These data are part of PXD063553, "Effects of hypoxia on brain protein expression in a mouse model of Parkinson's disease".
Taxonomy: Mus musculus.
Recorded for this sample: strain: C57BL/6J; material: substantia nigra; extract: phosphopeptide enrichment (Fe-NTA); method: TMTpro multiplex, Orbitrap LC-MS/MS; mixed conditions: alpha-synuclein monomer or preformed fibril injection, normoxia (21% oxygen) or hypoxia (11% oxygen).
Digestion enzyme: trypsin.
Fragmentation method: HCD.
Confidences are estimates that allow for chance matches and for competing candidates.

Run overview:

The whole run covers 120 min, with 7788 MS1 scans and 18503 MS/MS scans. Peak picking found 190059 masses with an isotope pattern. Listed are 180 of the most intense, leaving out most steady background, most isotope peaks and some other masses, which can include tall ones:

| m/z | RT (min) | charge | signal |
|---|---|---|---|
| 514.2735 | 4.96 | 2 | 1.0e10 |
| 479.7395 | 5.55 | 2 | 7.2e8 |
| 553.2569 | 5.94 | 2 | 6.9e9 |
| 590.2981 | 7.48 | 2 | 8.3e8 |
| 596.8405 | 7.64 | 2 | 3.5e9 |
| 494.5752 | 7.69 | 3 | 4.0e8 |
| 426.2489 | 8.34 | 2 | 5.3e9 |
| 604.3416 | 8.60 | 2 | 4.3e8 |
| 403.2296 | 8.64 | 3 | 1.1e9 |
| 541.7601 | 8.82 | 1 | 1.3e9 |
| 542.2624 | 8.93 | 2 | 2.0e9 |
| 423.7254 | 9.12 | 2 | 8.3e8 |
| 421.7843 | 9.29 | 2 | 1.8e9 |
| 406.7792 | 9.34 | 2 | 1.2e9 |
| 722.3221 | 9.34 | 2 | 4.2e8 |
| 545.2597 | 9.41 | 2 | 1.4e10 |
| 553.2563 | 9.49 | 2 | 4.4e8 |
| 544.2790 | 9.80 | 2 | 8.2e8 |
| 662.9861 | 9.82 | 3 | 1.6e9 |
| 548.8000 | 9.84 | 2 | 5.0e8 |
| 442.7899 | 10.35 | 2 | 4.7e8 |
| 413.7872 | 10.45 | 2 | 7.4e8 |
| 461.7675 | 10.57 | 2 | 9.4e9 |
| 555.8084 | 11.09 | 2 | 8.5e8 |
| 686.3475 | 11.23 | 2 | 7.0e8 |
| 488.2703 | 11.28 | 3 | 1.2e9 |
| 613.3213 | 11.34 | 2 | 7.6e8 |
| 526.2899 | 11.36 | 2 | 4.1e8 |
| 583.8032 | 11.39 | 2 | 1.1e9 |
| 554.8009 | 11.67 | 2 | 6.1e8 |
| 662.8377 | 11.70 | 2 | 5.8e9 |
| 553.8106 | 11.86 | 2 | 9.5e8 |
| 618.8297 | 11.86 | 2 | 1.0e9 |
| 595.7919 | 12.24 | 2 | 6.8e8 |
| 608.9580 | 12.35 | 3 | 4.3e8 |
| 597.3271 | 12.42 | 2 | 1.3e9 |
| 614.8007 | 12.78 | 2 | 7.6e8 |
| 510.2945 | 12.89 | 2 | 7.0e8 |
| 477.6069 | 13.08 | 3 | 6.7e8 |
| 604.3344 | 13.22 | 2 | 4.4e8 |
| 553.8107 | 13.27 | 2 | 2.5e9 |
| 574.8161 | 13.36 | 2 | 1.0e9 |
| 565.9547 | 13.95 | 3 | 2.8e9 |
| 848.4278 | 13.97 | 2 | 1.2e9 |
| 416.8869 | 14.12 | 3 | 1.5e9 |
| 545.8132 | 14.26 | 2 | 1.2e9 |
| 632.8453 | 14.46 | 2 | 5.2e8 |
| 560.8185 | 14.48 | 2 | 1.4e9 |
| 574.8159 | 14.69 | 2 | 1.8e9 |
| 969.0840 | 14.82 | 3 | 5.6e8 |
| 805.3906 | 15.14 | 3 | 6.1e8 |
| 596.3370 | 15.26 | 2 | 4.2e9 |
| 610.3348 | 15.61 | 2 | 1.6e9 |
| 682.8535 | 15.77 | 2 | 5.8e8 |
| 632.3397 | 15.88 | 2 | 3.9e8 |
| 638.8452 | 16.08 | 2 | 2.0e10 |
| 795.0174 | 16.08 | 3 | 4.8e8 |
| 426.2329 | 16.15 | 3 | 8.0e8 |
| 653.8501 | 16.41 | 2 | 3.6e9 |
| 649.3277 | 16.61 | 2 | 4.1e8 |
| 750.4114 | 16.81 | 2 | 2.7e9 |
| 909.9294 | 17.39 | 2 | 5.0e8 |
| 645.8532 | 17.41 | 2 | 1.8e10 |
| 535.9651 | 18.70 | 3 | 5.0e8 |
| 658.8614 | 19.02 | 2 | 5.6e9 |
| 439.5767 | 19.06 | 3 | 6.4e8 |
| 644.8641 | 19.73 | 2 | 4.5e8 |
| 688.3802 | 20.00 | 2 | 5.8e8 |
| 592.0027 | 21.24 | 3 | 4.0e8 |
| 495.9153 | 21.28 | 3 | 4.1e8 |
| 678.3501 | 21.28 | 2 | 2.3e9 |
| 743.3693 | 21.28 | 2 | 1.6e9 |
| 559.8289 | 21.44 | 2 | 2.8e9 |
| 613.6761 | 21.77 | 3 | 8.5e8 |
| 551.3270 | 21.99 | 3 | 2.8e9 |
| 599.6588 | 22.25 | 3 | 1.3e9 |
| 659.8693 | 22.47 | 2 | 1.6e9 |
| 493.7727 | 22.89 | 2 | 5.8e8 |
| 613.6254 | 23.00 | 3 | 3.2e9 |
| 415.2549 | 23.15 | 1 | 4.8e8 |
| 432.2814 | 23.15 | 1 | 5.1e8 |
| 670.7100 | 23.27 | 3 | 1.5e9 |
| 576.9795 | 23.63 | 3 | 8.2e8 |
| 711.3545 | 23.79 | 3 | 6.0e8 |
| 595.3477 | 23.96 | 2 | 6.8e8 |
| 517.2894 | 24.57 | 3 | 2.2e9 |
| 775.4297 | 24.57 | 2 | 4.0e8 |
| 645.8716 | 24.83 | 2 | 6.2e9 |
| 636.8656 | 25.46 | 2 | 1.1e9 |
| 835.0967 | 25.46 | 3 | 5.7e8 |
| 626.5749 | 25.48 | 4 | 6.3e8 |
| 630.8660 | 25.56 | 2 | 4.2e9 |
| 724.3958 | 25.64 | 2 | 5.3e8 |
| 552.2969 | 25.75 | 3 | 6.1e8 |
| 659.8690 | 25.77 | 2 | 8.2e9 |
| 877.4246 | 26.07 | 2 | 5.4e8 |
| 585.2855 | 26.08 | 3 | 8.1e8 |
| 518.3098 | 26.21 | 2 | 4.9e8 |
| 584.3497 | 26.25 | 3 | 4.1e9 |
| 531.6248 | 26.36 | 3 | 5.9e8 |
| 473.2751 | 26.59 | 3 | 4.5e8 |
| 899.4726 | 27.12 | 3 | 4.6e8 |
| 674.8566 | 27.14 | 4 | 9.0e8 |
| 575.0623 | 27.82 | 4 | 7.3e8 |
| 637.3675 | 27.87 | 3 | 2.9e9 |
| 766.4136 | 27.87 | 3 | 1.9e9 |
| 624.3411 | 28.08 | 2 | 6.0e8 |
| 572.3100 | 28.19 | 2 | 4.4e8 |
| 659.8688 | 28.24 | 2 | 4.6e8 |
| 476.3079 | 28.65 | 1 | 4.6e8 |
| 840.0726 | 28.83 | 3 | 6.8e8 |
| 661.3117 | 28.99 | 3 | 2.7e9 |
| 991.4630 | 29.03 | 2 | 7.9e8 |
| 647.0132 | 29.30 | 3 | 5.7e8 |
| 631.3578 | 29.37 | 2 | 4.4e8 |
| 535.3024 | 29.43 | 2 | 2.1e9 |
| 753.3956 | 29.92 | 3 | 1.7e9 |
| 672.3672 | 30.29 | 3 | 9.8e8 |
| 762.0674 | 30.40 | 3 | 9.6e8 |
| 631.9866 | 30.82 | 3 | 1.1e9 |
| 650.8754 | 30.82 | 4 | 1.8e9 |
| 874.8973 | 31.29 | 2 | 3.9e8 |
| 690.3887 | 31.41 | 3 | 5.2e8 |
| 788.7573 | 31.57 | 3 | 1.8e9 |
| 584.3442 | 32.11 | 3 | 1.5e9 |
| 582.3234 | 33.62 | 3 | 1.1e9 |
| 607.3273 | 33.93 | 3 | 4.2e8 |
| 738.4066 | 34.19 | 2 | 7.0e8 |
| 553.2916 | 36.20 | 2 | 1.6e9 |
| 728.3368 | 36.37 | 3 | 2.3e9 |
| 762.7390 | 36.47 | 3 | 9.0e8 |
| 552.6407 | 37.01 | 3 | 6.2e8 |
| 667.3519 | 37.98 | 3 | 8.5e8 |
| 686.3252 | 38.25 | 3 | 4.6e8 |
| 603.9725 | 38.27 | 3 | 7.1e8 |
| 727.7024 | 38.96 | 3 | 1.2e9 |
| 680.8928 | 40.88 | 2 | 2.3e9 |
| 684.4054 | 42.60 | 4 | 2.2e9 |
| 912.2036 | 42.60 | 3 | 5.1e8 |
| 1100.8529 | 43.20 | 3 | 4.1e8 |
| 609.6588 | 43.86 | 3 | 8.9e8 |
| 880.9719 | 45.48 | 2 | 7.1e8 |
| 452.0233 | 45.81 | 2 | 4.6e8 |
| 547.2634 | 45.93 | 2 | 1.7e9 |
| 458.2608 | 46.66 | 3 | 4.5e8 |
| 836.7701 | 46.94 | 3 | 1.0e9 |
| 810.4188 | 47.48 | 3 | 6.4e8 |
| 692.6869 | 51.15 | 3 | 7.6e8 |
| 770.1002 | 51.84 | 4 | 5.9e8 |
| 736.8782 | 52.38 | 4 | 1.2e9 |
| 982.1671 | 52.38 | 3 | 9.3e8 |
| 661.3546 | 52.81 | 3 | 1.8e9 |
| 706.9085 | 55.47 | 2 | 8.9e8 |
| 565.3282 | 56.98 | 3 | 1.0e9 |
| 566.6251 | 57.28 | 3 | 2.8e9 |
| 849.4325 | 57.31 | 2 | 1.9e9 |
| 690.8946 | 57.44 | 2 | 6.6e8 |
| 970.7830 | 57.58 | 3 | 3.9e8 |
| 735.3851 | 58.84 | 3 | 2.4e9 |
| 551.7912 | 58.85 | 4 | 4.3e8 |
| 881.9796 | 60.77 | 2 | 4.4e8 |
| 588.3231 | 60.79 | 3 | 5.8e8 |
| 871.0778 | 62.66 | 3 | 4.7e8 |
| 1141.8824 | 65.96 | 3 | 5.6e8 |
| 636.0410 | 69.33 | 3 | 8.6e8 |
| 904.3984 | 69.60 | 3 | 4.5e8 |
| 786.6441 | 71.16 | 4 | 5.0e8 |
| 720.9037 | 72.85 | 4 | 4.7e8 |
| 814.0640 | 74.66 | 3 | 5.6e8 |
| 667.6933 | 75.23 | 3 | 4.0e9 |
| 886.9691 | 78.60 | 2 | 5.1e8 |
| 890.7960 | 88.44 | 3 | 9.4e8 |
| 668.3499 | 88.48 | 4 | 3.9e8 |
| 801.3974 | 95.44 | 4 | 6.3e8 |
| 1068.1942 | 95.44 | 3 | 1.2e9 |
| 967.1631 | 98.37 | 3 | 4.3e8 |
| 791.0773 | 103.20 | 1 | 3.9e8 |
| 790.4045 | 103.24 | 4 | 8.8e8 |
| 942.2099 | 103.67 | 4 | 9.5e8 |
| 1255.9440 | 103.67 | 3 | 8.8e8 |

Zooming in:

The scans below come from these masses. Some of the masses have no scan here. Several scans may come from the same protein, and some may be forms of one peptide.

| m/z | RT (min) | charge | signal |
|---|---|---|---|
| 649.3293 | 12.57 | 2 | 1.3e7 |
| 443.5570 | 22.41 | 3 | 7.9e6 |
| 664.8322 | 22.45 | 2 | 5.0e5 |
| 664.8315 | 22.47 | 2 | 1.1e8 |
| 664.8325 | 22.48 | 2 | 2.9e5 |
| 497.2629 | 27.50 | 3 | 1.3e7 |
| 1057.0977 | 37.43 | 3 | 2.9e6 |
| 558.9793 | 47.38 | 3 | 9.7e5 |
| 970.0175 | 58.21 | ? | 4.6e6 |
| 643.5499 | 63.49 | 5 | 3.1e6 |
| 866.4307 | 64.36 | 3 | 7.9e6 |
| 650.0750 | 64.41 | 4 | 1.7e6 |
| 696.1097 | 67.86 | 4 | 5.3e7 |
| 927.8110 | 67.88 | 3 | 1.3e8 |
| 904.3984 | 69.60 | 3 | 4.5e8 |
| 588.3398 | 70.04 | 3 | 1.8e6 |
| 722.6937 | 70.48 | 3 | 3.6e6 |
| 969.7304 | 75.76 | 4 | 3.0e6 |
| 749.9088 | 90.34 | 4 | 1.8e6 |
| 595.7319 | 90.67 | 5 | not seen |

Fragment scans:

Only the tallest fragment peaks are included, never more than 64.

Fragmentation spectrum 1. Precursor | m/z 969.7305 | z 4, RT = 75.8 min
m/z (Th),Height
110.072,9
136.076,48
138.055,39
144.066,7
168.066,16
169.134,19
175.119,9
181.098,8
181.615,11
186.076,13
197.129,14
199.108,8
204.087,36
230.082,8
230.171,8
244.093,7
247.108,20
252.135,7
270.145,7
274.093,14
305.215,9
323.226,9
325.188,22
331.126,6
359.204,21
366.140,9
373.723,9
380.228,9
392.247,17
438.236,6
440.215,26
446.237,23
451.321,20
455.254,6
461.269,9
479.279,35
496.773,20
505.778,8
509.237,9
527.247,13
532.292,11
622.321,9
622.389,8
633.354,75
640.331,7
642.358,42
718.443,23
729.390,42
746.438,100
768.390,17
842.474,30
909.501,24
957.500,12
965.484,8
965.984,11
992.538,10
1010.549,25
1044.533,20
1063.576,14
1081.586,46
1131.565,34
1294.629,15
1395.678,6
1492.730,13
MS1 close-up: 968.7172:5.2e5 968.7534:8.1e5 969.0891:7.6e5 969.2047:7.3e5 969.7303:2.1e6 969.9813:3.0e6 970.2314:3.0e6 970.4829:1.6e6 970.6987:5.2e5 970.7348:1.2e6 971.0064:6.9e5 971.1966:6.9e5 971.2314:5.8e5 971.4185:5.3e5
Candidate: [+304.2071]-SSPGLYTAPVQDSLQPTAVS[+79.9663]PTYSSDISPVSPSR 0.80; [+304.2071]-SSPGLYTAPVQDSLQPT[+79.9663]AVSPTYSSDISPVSPSR 0.10; [+304.2071]-SSPGLYTAPVQDS[+79.9663]LQPTAVSPTYSSDISPVSPSR 0.05
Positional isomers that this scan does not fully resolve.
Explained peaks (top candidate): 136.076 imm Y; 169.134 PV-CO internal; 175.119 y1; 181.098 PT-H2O internal; 197.129 PV internal; 199.108 PT internal; 244.093 QD internal; 252.135 TAP-H2O internal; 270.145 TAP internal; 305.215 intact tag; 325.188 PVQ internal; 331.126 QDS internal; 359.204 y3; 392.247 b1; 440.215 PVQD internal; 446.237 y4; 461.269 b2-H2O; 479.279 b2; 527.247 PVQDS internal; 633.354 b4; 640.331 PVQDSL internal; 642.358 y6; 718.443 a5; 729.390 y7; 746.438 b5; 842.474 y8; 909.501 b6; 957.500 y9; 992.538 b7-H2O; 1010.549 b7; 1044.533 y10; 1063.576 b8-H2O; 1081.586 b8; 1131.565 y11; 1294.629 y12; 1395.678 y13; 1492.730 y14

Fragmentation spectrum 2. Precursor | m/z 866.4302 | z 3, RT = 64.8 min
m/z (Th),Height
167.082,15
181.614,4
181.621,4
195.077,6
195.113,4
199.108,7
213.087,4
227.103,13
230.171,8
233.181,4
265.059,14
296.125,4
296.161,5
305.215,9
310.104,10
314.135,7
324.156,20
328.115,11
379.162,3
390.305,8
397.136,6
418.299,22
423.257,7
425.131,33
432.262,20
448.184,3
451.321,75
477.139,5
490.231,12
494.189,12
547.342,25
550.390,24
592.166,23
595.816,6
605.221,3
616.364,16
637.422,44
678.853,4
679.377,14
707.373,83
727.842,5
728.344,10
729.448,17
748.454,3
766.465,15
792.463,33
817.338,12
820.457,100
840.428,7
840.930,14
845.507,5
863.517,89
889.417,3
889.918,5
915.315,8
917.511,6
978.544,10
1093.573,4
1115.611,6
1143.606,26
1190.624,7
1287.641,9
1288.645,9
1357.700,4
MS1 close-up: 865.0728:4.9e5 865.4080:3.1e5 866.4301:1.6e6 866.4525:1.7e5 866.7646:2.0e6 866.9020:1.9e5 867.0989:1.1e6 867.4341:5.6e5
Candidate: [+304.2071]-LEC[+57.0215]LPPEPS[+79.9663]PDDPESVK[+304.2071] 0.99
Explained peaks: 195.113 PP internal; 199.108 PE-CO internal; 213.087 PD internal; 227.103 PE internal; 265.059 PS[+79.9663] internal; 296.125 PES-H2O internal; 305.215 intact tag; 314.135 PES internal; 324.156 PPE internal; 328.115 PDD internal; 390.305 a1; 418.299 b1; 423.257 y5-H2O++; 432.262 y5++; 451.321 y1; 477.139 PS[+79.9663]PD internal; 547.342 b2; 550.390 y2; 592.166 PS[+79.9663]PDD internal; 595.816 y8++; 637.422 y3; 678.853 y10-H3PO4++; 679.377 a3; 707.373 b3; 727.842 y10++; 748.454 y4-H2O; 766.465 y4; 792.463 a4; 820.457 b4; 840.428 y13-H3PO4++; 840.930 y13-H3PO4++ isotope; 845.507 y5-H2O; 863.517 y5; 889.417 y13++; 889.918 y13++ isotope; 917.511 b5; 978.544 y6; 1093.573 y7; 1115.611 a7; 1143.606 b7; 1190.624 y8

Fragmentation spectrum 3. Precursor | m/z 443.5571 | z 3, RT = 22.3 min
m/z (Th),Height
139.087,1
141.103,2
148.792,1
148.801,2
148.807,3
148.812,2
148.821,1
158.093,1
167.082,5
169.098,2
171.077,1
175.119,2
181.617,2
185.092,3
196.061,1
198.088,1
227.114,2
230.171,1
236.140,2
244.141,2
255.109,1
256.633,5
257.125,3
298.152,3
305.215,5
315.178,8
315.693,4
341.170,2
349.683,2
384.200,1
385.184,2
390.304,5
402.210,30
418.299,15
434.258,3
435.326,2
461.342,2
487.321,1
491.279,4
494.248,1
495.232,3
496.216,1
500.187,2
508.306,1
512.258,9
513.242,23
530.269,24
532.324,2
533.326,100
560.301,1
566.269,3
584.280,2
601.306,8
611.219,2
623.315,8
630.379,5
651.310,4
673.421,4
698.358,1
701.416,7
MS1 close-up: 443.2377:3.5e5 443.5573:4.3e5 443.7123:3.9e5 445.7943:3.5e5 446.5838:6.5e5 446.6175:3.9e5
Candidate: [+304.2071]-LDPAQSAS[+79.9663]R 0.85; [+304.2071]-LDPAQS[+79.9663]ASR 0.15
Positional isomers that this scan does not fully resolve.
Explained peaks (top candidate): 141.103 PA-CO internal; 158.093 y1-NH3; 169.098 PA internal; 175.119 y1; 244.141 y2-H3PO4; 305.215 intact tag; 315.178 y3-H3PO4; 349.683 y7-H3PO4++; 390.304 a1; 402.210 y4-H3PO4; 418.299 b1; 500.187 y4; 530.269 y5-H3PO4; 533.326 b2; 601.306 y6-H3PO4; 611.219 y5-NH3; 630.379 b3; 673.421 a4; 698.358 y7-H3PO4; 701.416 b4

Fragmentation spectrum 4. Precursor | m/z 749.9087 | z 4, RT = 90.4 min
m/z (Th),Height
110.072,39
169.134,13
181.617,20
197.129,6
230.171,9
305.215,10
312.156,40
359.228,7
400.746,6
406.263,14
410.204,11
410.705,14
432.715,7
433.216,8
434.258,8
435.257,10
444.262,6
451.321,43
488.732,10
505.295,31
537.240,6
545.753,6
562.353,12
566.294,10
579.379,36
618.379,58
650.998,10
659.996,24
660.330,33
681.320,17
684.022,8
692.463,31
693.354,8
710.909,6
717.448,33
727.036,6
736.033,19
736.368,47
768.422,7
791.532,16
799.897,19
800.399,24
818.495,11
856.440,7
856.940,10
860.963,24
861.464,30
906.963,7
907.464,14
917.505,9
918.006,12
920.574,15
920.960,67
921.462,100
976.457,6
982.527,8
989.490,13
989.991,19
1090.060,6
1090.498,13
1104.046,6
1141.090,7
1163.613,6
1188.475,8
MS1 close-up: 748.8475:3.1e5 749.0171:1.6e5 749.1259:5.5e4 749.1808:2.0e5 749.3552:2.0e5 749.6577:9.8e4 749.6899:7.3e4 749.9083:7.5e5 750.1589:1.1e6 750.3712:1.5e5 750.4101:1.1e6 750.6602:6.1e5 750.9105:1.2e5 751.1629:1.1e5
Candidate: [+304.2071]-EAIVTSEELGQDLEHVEVLQK[+304.2071] with a sodium ion in place of a proton (+21.982 Da) (unlocalised) 0.90
Explained peaks: 110.072 imm H; 305.215 intact tag; 406.263 a1; 434.258 b1; 451.321 y1; 505.295 b2; 562.353 y2-NH3; 579.379 y2; 618.379 b3; 692.463 y3; 717.448 b4; 768.422 y10++; 791.532 y4; 818.495 b5; 860.963 y12++; 861.464 y12++ isotope; 917.505 y13++; 918.006 y13++ isotope; 920.574 y5; 989.490 b15++; 989.991 b15++ isotope; 1090.060 y16++; 1163.613 b8

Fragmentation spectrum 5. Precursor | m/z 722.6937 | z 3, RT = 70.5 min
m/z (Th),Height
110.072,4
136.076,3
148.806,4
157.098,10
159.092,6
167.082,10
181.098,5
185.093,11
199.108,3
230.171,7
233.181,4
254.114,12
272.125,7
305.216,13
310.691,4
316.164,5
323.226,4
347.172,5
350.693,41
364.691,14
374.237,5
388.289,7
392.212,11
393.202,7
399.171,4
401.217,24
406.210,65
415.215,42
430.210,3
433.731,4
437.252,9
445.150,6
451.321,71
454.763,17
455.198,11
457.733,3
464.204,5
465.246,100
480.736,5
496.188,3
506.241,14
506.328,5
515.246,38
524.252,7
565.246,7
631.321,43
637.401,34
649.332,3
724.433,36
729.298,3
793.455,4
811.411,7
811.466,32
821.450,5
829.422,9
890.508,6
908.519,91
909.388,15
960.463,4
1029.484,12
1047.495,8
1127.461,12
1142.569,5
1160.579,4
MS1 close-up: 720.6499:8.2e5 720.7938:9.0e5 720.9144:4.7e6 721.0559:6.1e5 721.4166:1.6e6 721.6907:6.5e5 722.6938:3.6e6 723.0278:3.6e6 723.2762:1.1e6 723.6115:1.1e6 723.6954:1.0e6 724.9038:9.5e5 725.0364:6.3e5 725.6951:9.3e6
Candidate: [+304.2071]-C[+57.0215]PS[+79.9663]PTMSLPSSWK[+304.2071] 0.99
Explained peaks: 157.098 PS-CO internal; 159.092 imm W; 167.082 PS-H2O internal; 181.098 PT-H2O internal; 185.093 PS internal; 199.108 PT internal; 254.114 PSS-H2O internal; 272.125 PSS internal; 305.216 intact tag; 310.691 y2-NH3++; 437.252 a1; 451.321 y1; 454.763 y5++; 465.246 b1; 631.321 b3-H3PO4; 637.401 y2; 724.433 y3; 729.298 b3; 793.455 y4-H2O; 811.466 y4; 829.422 b5-H3PO4; 890.508 y5-H2O; 908.519 y5; 909.388 b5-H2O; 960.463 b6-H3PO4; 1047.495 b7-H3PO4; 1127.461 b7-H2O; 1160.579 b8-H3PO4

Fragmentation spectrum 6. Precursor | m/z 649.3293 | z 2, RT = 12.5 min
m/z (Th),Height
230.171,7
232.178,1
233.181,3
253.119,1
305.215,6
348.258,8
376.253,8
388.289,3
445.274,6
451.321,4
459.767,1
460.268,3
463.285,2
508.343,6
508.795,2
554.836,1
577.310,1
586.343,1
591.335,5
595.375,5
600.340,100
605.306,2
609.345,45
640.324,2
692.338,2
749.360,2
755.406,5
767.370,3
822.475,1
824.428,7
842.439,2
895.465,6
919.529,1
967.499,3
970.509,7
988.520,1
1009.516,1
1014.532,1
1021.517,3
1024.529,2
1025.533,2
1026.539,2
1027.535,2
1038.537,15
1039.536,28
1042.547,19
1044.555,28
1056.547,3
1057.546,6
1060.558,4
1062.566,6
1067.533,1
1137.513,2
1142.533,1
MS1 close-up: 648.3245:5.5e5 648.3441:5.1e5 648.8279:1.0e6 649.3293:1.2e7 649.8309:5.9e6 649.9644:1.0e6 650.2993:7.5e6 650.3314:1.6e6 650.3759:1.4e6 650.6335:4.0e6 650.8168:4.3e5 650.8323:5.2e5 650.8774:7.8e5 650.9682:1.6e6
Candidate: no reliable match

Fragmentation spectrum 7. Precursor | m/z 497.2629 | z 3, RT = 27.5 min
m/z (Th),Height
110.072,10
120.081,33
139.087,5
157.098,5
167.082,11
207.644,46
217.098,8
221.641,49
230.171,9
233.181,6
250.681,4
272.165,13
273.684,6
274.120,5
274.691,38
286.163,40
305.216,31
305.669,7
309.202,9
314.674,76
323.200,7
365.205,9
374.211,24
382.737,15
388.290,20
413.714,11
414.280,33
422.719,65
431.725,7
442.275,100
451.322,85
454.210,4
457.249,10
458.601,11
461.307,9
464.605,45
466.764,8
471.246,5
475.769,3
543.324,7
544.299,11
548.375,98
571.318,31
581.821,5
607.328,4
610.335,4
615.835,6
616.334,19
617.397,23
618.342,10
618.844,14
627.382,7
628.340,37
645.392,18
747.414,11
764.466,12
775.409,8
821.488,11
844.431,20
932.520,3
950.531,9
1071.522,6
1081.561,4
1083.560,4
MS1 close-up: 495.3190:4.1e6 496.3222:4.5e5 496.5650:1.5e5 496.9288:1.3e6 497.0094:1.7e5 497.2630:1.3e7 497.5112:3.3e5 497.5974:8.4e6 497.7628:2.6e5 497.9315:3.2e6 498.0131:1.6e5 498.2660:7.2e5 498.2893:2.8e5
Candidate: [+304.2071]-HEGFS[+79.9663]PK[+304.2071] 0.99
Explained peaks: 110.072 imm H; 120.081 imm F; 221.641 b1++; 274.691 y2++; 286.163 b2++; 305.216 intact tag; 305.669 b3-H2O++; 309.202 y3-H3PO4++; 314.674 b3++; 382.737 y4-H3PO4++; 414.280 a1; 422.719 b5-H3PO4++; 431.725 y4++; 442.275 b1; 451.322 y1; 464.605 p-H3PO4+++; 471.246 b6-H3PO4++; 475.769 y6-H3PO4++; 543.324 a2; 548.375 y2; 571.318 b2; 610.335 b3-H2O; 617.397 y3-H3PO4; 628.340 b3; 747.414 a4; 764.466 y4-H3PO4; 775.409 b4; 821.488 y5-H3PO4; 844.431 b5-H3PO4; 950.531 y6-H3PO4

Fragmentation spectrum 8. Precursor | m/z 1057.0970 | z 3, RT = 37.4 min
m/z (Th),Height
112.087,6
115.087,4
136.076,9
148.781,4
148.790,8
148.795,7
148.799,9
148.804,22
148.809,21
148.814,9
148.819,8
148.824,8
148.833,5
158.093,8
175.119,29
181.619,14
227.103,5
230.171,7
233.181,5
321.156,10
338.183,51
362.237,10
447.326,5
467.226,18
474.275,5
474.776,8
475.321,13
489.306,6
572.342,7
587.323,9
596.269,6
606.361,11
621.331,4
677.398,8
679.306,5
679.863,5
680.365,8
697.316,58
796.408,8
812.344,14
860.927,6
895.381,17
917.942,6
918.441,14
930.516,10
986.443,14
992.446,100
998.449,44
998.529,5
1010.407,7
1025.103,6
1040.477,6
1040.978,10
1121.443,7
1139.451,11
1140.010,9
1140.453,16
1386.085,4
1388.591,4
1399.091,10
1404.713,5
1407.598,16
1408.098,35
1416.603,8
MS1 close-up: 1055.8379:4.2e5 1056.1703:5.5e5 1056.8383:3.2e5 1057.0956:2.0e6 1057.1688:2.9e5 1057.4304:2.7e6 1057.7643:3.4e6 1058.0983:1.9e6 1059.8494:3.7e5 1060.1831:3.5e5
Candidate: [+304.2071]-GLMAGGRPEGQYS[+79.9663]EDEDT[+79.9663]DTEEYR 0.95
Explained peaks: 112.087 imm R-NH3; 136.076 imm Y; 158.093 y1-NH3; 175.119 y1; 321.156 y2-NH3; 338.183 y2; 362.237 b1; 447.326 a2; 467.226 y3; 474.275 b7++; 475.321 b2; 587.323 b9++; 596.269 y4; 606.361 b3; 677.398 b4; 679.306 y5-H2O; 679.863 b11++; 697.316 y5; 812.344 y6; 895.381 y7-H3PO4; 917.942 b15-H3PO4++; 930.516 b7-NH3; 1010.407 y8-H3PO4; 1139.451 y9-H3PO4

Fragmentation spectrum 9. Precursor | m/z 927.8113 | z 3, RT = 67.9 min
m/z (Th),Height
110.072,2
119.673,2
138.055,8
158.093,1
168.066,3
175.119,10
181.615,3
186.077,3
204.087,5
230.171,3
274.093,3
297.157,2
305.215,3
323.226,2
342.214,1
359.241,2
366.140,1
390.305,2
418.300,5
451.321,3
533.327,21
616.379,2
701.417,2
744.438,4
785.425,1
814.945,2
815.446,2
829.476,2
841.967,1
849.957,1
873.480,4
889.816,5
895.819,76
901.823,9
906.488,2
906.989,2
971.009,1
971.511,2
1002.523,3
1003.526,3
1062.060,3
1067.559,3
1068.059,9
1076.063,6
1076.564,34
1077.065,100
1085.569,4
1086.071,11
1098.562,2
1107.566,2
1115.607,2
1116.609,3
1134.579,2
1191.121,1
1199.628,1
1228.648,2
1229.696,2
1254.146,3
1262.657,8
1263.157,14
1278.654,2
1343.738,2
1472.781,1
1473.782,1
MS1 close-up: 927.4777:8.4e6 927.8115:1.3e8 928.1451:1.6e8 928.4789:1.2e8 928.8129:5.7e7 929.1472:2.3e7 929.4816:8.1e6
Compared with scan 3, the neutral mass is about 1452.76 Da heavier. The peaks in common include that scan's b1, b2, b4 and y1.
Candidate: [+304.2071]-LDPAQS[+79.9663]ASRENLLEEQGSIALR 0.65; [+304.2071]-LDPAQSAS[+79.9663]RENLLEEQGSIALR 0.35
Positional isomers that this scan does not fully resolve.
Explained peaks (top candidate): 158.093 y1-NH3; 175.119 y1; 305.215 intact tag; 342.214 y3-NH3; 359.241 y3; 390.305 a1; 418.300 b1; 533.327 b2; 616.379 y6; 701.417 b4; 744.438 y7; 829.476 b5; 873.480 y8; 1002.523 y9; 1003.526 y9 isotope; 1076.063 y20-H3PO4++; 1115.607 y10; 1116.609 y10 isotope

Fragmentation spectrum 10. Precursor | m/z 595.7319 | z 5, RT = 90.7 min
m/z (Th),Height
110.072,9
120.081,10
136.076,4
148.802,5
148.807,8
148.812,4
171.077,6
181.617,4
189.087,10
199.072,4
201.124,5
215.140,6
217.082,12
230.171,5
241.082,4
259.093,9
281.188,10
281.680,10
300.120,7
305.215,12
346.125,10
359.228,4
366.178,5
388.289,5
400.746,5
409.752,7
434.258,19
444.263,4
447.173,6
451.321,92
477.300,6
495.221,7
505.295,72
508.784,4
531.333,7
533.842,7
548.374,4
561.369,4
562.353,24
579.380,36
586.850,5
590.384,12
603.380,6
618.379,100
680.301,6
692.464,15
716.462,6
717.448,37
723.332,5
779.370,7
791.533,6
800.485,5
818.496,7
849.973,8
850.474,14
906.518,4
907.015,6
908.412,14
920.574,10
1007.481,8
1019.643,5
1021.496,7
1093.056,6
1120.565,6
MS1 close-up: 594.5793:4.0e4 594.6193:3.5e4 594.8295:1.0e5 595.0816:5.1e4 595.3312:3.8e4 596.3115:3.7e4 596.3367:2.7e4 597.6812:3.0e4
Against scan 4, the neutral mass is about 21.98 Da lighter. Shared peaks include scan 4's b3, b4, b5, y1, y2, y3, y4 and y5. Moved by the same mass, divided by the ion's charge: that scan's y12++ to 849.973, y13++ to 906.518.
Candidate: [+304.2071]-EAIVTSEELGQDLEHVEVLQK[+304.2071] 0.99
Explained peaks: 110.072 imm H; 171.077 TS-H2O internal; 189.087 TS internal; 199.072 SE-H2O internal; 201.124 VT internal; 217.082 SE internal; 241.082 EE-H2O internal; 259.093 EE internal; 281.680 y2-NH3++; 305.215 intact tag; 346.125 SEE internal; 366.178 EHV internal; 434.258 b1; 447.173 TSEE internal; 451.321 y1; 477.300 a2; 495.221 DLEH internal; 505.295 b2; 561.369 y2-H2O; 562.353 y2-NH3; 579.380 y2; 590.384 a3; 618.379 b3; 692.464 y3; 717.448 b4; 791.533 y4; 800.485 b5-H2O; 818.496 b5; 849.973 y12++; 850.474 y12++ isotope; 906.518 y13++; 907.015 y13++ isotope; 920.574 y5; 1019.643 y6

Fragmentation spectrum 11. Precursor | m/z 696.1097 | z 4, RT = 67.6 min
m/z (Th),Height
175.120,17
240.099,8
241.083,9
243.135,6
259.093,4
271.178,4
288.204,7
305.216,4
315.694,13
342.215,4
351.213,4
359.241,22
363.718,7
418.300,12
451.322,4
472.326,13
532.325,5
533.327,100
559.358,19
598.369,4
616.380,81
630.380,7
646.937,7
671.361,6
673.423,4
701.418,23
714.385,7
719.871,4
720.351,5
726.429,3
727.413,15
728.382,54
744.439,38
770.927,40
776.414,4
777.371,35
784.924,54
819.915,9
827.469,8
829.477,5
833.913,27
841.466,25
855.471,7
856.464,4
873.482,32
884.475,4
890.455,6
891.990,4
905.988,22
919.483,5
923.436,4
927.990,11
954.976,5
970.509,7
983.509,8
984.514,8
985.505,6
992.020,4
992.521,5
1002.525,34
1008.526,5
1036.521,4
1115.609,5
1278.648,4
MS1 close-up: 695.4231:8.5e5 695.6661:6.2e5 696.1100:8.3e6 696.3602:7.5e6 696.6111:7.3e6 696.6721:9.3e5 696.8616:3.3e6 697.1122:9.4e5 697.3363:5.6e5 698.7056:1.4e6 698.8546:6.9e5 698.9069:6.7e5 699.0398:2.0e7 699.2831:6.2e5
Against scan 3, this peptide measures about 1452.76 Da heavier. Shared peaks include that scan's b1, b2, b3, b4 and y1.
Candidate: [+304.2071]-LDPAQSAS[+79.9663]RENLLEEQGSIALR 0.65; [+304.2071]-LDPAQS[+79.9663]ASRENLLEEQGSIALR 0.30
Positional isomers that this scan does not fully resolve.
Explained peaks (top candidate): 175.120 y1; 241.083 EE-H2O internal; 243.135 LE internal; 259.093 EE internal; 271.178 y2-NH3; 288.204 y2; 305.216 intact tag; 342.215 y3-NH3; 359.241 y3; 363.718 y7-H2O++; 418.300 b1; 472.326 y4; 533.327 b2; 559.358 y5; 598.369 y6-H2O; 616.380 y6; 630.380 b3; 671.361 b10-H3PO4++; 673.423 a4; 701.418 b4; 720.351 b10++; 726.429 y7-H2O; 727.413 y7-NH3; 728.382 b11-H3PO4++; 744.439 y7; 777.371 b11++; 784.924 b12-H3PO4++; 829.477 b5; 833.913 b12++; 841.466 b13-H3PO4++; 855.471 y8-H2O; 873.482 y8; 884.475 y16-H3PO4++; 890.455 b13++; 905.988 b14-H3PO4++; 927.990 y17-H3PO4++; 954.976 b14++; 984.514 y9-H2O; 985.505 y9-NH3; 992.020 y18-H3PO4++; 992.521 y18-H3PO4++ isotope; 1002.525 y9; 1115.609 y10

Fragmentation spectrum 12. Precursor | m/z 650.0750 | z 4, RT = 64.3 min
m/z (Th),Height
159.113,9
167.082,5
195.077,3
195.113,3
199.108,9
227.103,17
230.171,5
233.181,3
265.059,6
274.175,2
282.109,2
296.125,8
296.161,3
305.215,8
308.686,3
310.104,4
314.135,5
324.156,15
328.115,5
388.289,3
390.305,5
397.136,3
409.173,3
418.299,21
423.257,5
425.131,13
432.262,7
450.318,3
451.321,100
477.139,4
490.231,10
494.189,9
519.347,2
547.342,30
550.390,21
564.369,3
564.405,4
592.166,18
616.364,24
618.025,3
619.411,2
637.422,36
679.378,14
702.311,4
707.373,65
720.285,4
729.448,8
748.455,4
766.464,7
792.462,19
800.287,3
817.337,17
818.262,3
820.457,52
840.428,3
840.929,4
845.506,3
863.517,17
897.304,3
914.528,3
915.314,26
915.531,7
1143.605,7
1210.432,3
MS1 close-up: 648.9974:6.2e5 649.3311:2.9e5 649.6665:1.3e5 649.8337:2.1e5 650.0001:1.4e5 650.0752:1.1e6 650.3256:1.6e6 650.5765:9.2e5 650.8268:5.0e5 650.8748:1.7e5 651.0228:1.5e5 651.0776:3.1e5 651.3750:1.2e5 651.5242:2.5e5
Same neutral mass as scan 2, at another charge and at about the same time. Recurring here: scan 2's b4, b7, y1, y2, y3, y4, y5 and y5++.
Candidate: [+304.2071]-LEC[+57.0215]LPPEPS[+79.9663]PDDPESVK[+304.2071] 0.99
Explained peaks: 195.113 PP internal; 199.108 PE-CO internal; 227.103 PE internal; 265.059 PS[+79.9663] internal; 296.125 PES-H2O internal; 305.215 intact tag; 314.135 PES internal; 324.156 PPE internal; 328.115 PDD internal; 390.305 a1; 418.299 b1; 423.257 y5-H2O++; 432.262 y5++; 451.321 y1; 477.139 PS[+79.9663]PD internal; 519.347 a2; 547.342 b2; 550.390 y2; 592.166 PS[+79.9663]PDD internal; 619.411 y3-H2O; 637.422 y3; 679.378 a3; 707.373 b3; 748.455 y4-H2O; 766.464 y4; 792.462 a4; 820.457 b4; 840.428 y13-H3PO4++; 840.929 y13-H3PO4++ isotope; 845.506 y5-H2O; 863.517 y5; 1143.605 b7

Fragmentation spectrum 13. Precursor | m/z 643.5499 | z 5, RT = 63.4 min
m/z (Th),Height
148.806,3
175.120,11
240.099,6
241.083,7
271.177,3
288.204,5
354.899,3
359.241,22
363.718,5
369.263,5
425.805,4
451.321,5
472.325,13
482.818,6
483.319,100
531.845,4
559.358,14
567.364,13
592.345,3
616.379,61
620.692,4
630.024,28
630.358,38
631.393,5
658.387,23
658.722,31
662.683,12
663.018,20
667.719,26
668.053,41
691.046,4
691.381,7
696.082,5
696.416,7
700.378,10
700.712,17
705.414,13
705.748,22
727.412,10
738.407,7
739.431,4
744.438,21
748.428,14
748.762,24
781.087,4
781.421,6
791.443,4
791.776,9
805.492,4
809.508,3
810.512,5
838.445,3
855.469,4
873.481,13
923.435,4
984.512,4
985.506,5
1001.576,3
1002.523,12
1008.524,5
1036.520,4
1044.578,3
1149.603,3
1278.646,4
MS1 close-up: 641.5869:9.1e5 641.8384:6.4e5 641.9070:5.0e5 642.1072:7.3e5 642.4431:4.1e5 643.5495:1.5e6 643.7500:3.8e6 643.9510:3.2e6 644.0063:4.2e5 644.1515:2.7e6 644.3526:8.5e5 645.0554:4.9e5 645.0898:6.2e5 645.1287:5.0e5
Candidate: [+304.2071]-K[+304.2071]LDPAQSAS[+79.9663]RENLLEEQGSIALR 0.50; [+304.2071]-K[+304.2071]LDPAQS[+79.9663]ASRENLLEEQGSIALR 0.50
Positional isomers that this scan does not fully resolve.
Explained peaks (top candidate): 175.120 y1; 271.177 y2-NH3; 288.204 y2; 359.241 y3; 363.718 y7-H2O++; 369.263 b1++; 425.805 b2++; 472.325 y4; 483.319 b3++; 531.845 b4++; 559.358 y5; 567.364 b5++; 616.379 y6; 631.393 b6++; 662.683 b12+++; 663.018 b12+++ isotope; 700.378 b13+++; 700.712 b13+++ isotope; 727.412 y7-NH3; 744.438 y7; 781.087 b15+++; 781.421 b15+++ isotope; 855.469 y8-H2O; 873.481 y8; 984.512 y9-H2O; 985.506 y9-NH3; 1002.523 y9

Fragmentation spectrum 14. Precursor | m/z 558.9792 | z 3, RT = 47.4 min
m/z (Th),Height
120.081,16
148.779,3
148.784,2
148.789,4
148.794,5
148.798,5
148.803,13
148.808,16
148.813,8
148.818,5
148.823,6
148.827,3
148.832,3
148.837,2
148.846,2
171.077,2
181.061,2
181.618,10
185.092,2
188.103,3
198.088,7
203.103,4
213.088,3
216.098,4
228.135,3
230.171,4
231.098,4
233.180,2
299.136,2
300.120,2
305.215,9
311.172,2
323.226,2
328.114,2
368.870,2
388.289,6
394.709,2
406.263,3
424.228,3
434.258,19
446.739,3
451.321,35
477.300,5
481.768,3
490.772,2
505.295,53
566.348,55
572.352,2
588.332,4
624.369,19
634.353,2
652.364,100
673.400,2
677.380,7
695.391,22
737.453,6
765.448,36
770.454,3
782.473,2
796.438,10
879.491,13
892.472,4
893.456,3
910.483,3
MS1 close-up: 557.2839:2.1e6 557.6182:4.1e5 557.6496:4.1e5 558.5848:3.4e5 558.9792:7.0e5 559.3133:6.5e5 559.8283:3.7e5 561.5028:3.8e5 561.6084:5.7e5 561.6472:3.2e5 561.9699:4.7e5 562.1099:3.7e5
Candidate: [+304.2071]-EAFLNTEDK[+304.2071] 0.99
Explained peaks: 120.081 imm F; 188.103 NT-CO internal; 198.088 NT-H2O internal; 203.103 TE-CO internal; 213.088 TE-H2O internal; 216.098 NT internal; 228.135 LN internal; 231.098 TE internal; 305.215 intact tag; 406.263 a1; 434.258 b1; 446.739 y5-H2O++; 451.321 y1; 477.300 a2; 505.295 b2; 566.348 y2; 624.369 a3; 634.353 b3-H2O; 652.364 b3; 677.380 y3-H2O; 695.391 y3; 737.453 a4; 765.448 b4; 796.438 y4; 879.491 b5; 892.472 y5-H2O; 893.456 y5-NH3; 910.483 y5

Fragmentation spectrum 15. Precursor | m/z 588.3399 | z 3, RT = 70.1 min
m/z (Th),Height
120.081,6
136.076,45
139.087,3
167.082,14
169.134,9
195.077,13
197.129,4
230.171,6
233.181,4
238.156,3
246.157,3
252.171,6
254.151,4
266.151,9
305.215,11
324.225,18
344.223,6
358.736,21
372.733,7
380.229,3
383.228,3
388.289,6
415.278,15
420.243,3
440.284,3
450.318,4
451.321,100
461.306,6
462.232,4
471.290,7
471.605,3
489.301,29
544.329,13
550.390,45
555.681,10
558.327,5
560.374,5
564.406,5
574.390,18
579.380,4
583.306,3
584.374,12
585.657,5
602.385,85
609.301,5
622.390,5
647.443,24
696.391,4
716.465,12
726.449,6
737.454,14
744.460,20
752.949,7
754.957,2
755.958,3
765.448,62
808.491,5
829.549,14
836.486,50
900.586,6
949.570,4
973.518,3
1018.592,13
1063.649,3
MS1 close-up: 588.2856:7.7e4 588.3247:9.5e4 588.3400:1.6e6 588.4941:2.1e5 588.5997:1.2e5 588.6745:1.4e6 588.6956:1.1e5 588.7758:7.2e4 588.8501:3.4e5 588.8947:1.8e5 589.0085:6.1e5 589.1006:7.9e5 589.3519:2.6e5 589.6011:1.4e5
Candidate: [+304.2071]-PSLYALS[+79.9663]PVK[+304.2071] 0.99
Explained peaks: 136.076 imm Y; 169.134 PV-CO internal; 197.129 PV internal; 305.215 intact tag; 324.225 y3++; 358.736 y4-H3PO4++; 415.278 y5-H3PO4++; 451.321 y1; 461.306 a2; 471.290 b2-H2O; 489.301 b2; 550.390 y2; 555.681 p-H3PO4+++; 574.390 a3; 584.374 b3-H2O; 602.385 b3; 647.443 y3; 716.465 y4-H3PO4; 737.454 a4; 765.448 b4; 808.491 a5; 829.549 y5-H3PO4; 836.486 b5; 900.586 y6-H3PO4; 949.570 b6; 1018.592 b7-H3PO4; 1063.649 y7-H3PO4

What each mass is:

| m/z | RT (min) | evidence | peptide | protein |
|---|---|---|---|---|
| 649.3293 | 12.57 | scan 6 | unknown | - |
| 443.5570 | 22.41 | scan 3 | [+304.2071]-LDPAQSAS[+79.9663]R (site uncertain) | Sptan1 |
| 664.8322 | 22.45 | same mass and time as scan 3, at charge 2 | [+304.2071]-LDPAQSAS[+79.9663]R (site uncertain) | Sptan1 |
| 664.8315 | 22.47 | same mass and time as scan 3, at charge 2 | [+304.2071]-LDPAQSAS[+79.9663]R (site uncertain) | Sptan1 |
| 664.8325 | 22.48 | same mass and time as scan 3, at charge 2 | [+304.2071]-LDPAQSAS[+79.9663]R (site uncertain) | Sptan1 |
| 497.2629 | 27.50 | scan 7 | [+304.2071]-HEGFS[+79.9663]PK[+304.2071] | Samd14 |
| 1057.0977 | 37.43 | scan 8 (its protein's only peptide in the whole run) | [+304.2071]-GLMAGGRPEGQYS[+79.9663]EDEDT[+79.9663]DTEEYR | Ric8a (rests on one peptide) |
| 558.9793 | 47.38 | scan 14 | [+304.2071]-EAFLNTEDK[+304.2071] | Sptan1 |
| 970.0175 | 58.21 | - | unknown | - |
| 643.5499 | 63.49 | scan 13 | [+304.2071]-K[+304.2071]LDPAQSAS[+79.9663]RENLLEEQGSIALR (site uncertain) | Sptan1 |
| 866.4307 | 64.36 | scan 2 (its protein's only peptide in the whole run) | [+304.2071]-LEC[+57.0215]LPPEPS[+79.9663]PDDPESVK[+304.2071] | Faf2 (rests on one peptide) |
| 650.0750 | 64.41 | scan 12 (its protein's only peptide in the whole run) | [+304.2071]-LEC[+57.0215]LPPEPS[+79.9663]PDDPESVK[+304.2071] | Faf2 (rests on one peptide) |
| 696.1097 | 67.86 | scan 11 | [+304.2071]-LDPAQSAS[+79.9663]RENLLEEQGSIALR (site uncertain) | Sptan1 |
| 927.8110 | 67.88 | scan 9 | [+304.2071]-LDPAQS[+79.9663]ASRENLLEEQGSIALR (site uncertain) | Sptan1 |
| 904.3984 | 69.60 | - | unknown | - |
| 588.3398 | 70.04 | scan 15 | [+304.2071]-PSLYALS[+79.9663]PVK[+304.2071] | Synpo |
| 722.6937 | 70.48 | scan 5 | [+304.2071]-C[+57.0215]PS[+79.9663]PTMSLPSSWK[+304.2071] | Synpo |
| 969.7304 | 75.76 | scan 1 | [+304.2071]-SSPGLYTAPVQDSLQPTAVS[+79.9663]PTYSSDISPVSPSR (site uncertain) | Synpo |
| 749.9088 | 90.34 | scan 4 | [+304.2071]-EAIVTSEELGQDLEHVEVLQK[+304.2071] with a sodium ion in place of a proton (+21.982 Da) (unlocalised) | Sptan1 |
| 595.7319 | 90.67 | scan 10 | [+304.2071]-EAIVTSEELGQDLEHVEVLQK[+304.2071] | Sptan1 |

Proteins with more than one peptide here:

- Scans 1, 5 and 15: 3 peptides of Synaptopodin (Synpo, Q8CC35). These scans cover residues 738-750, 799-808 and 863-896 of its 929 residues.
- Scans 3, 4, 9, 10, 11, 13 and 14: 5 peptides of Spectrin alpha chain, non-erythrocytic 1 (Sptan1, P16546). These scans cover residues 169-189, 1023-1045 and 1465-1473 of its 2472 residues.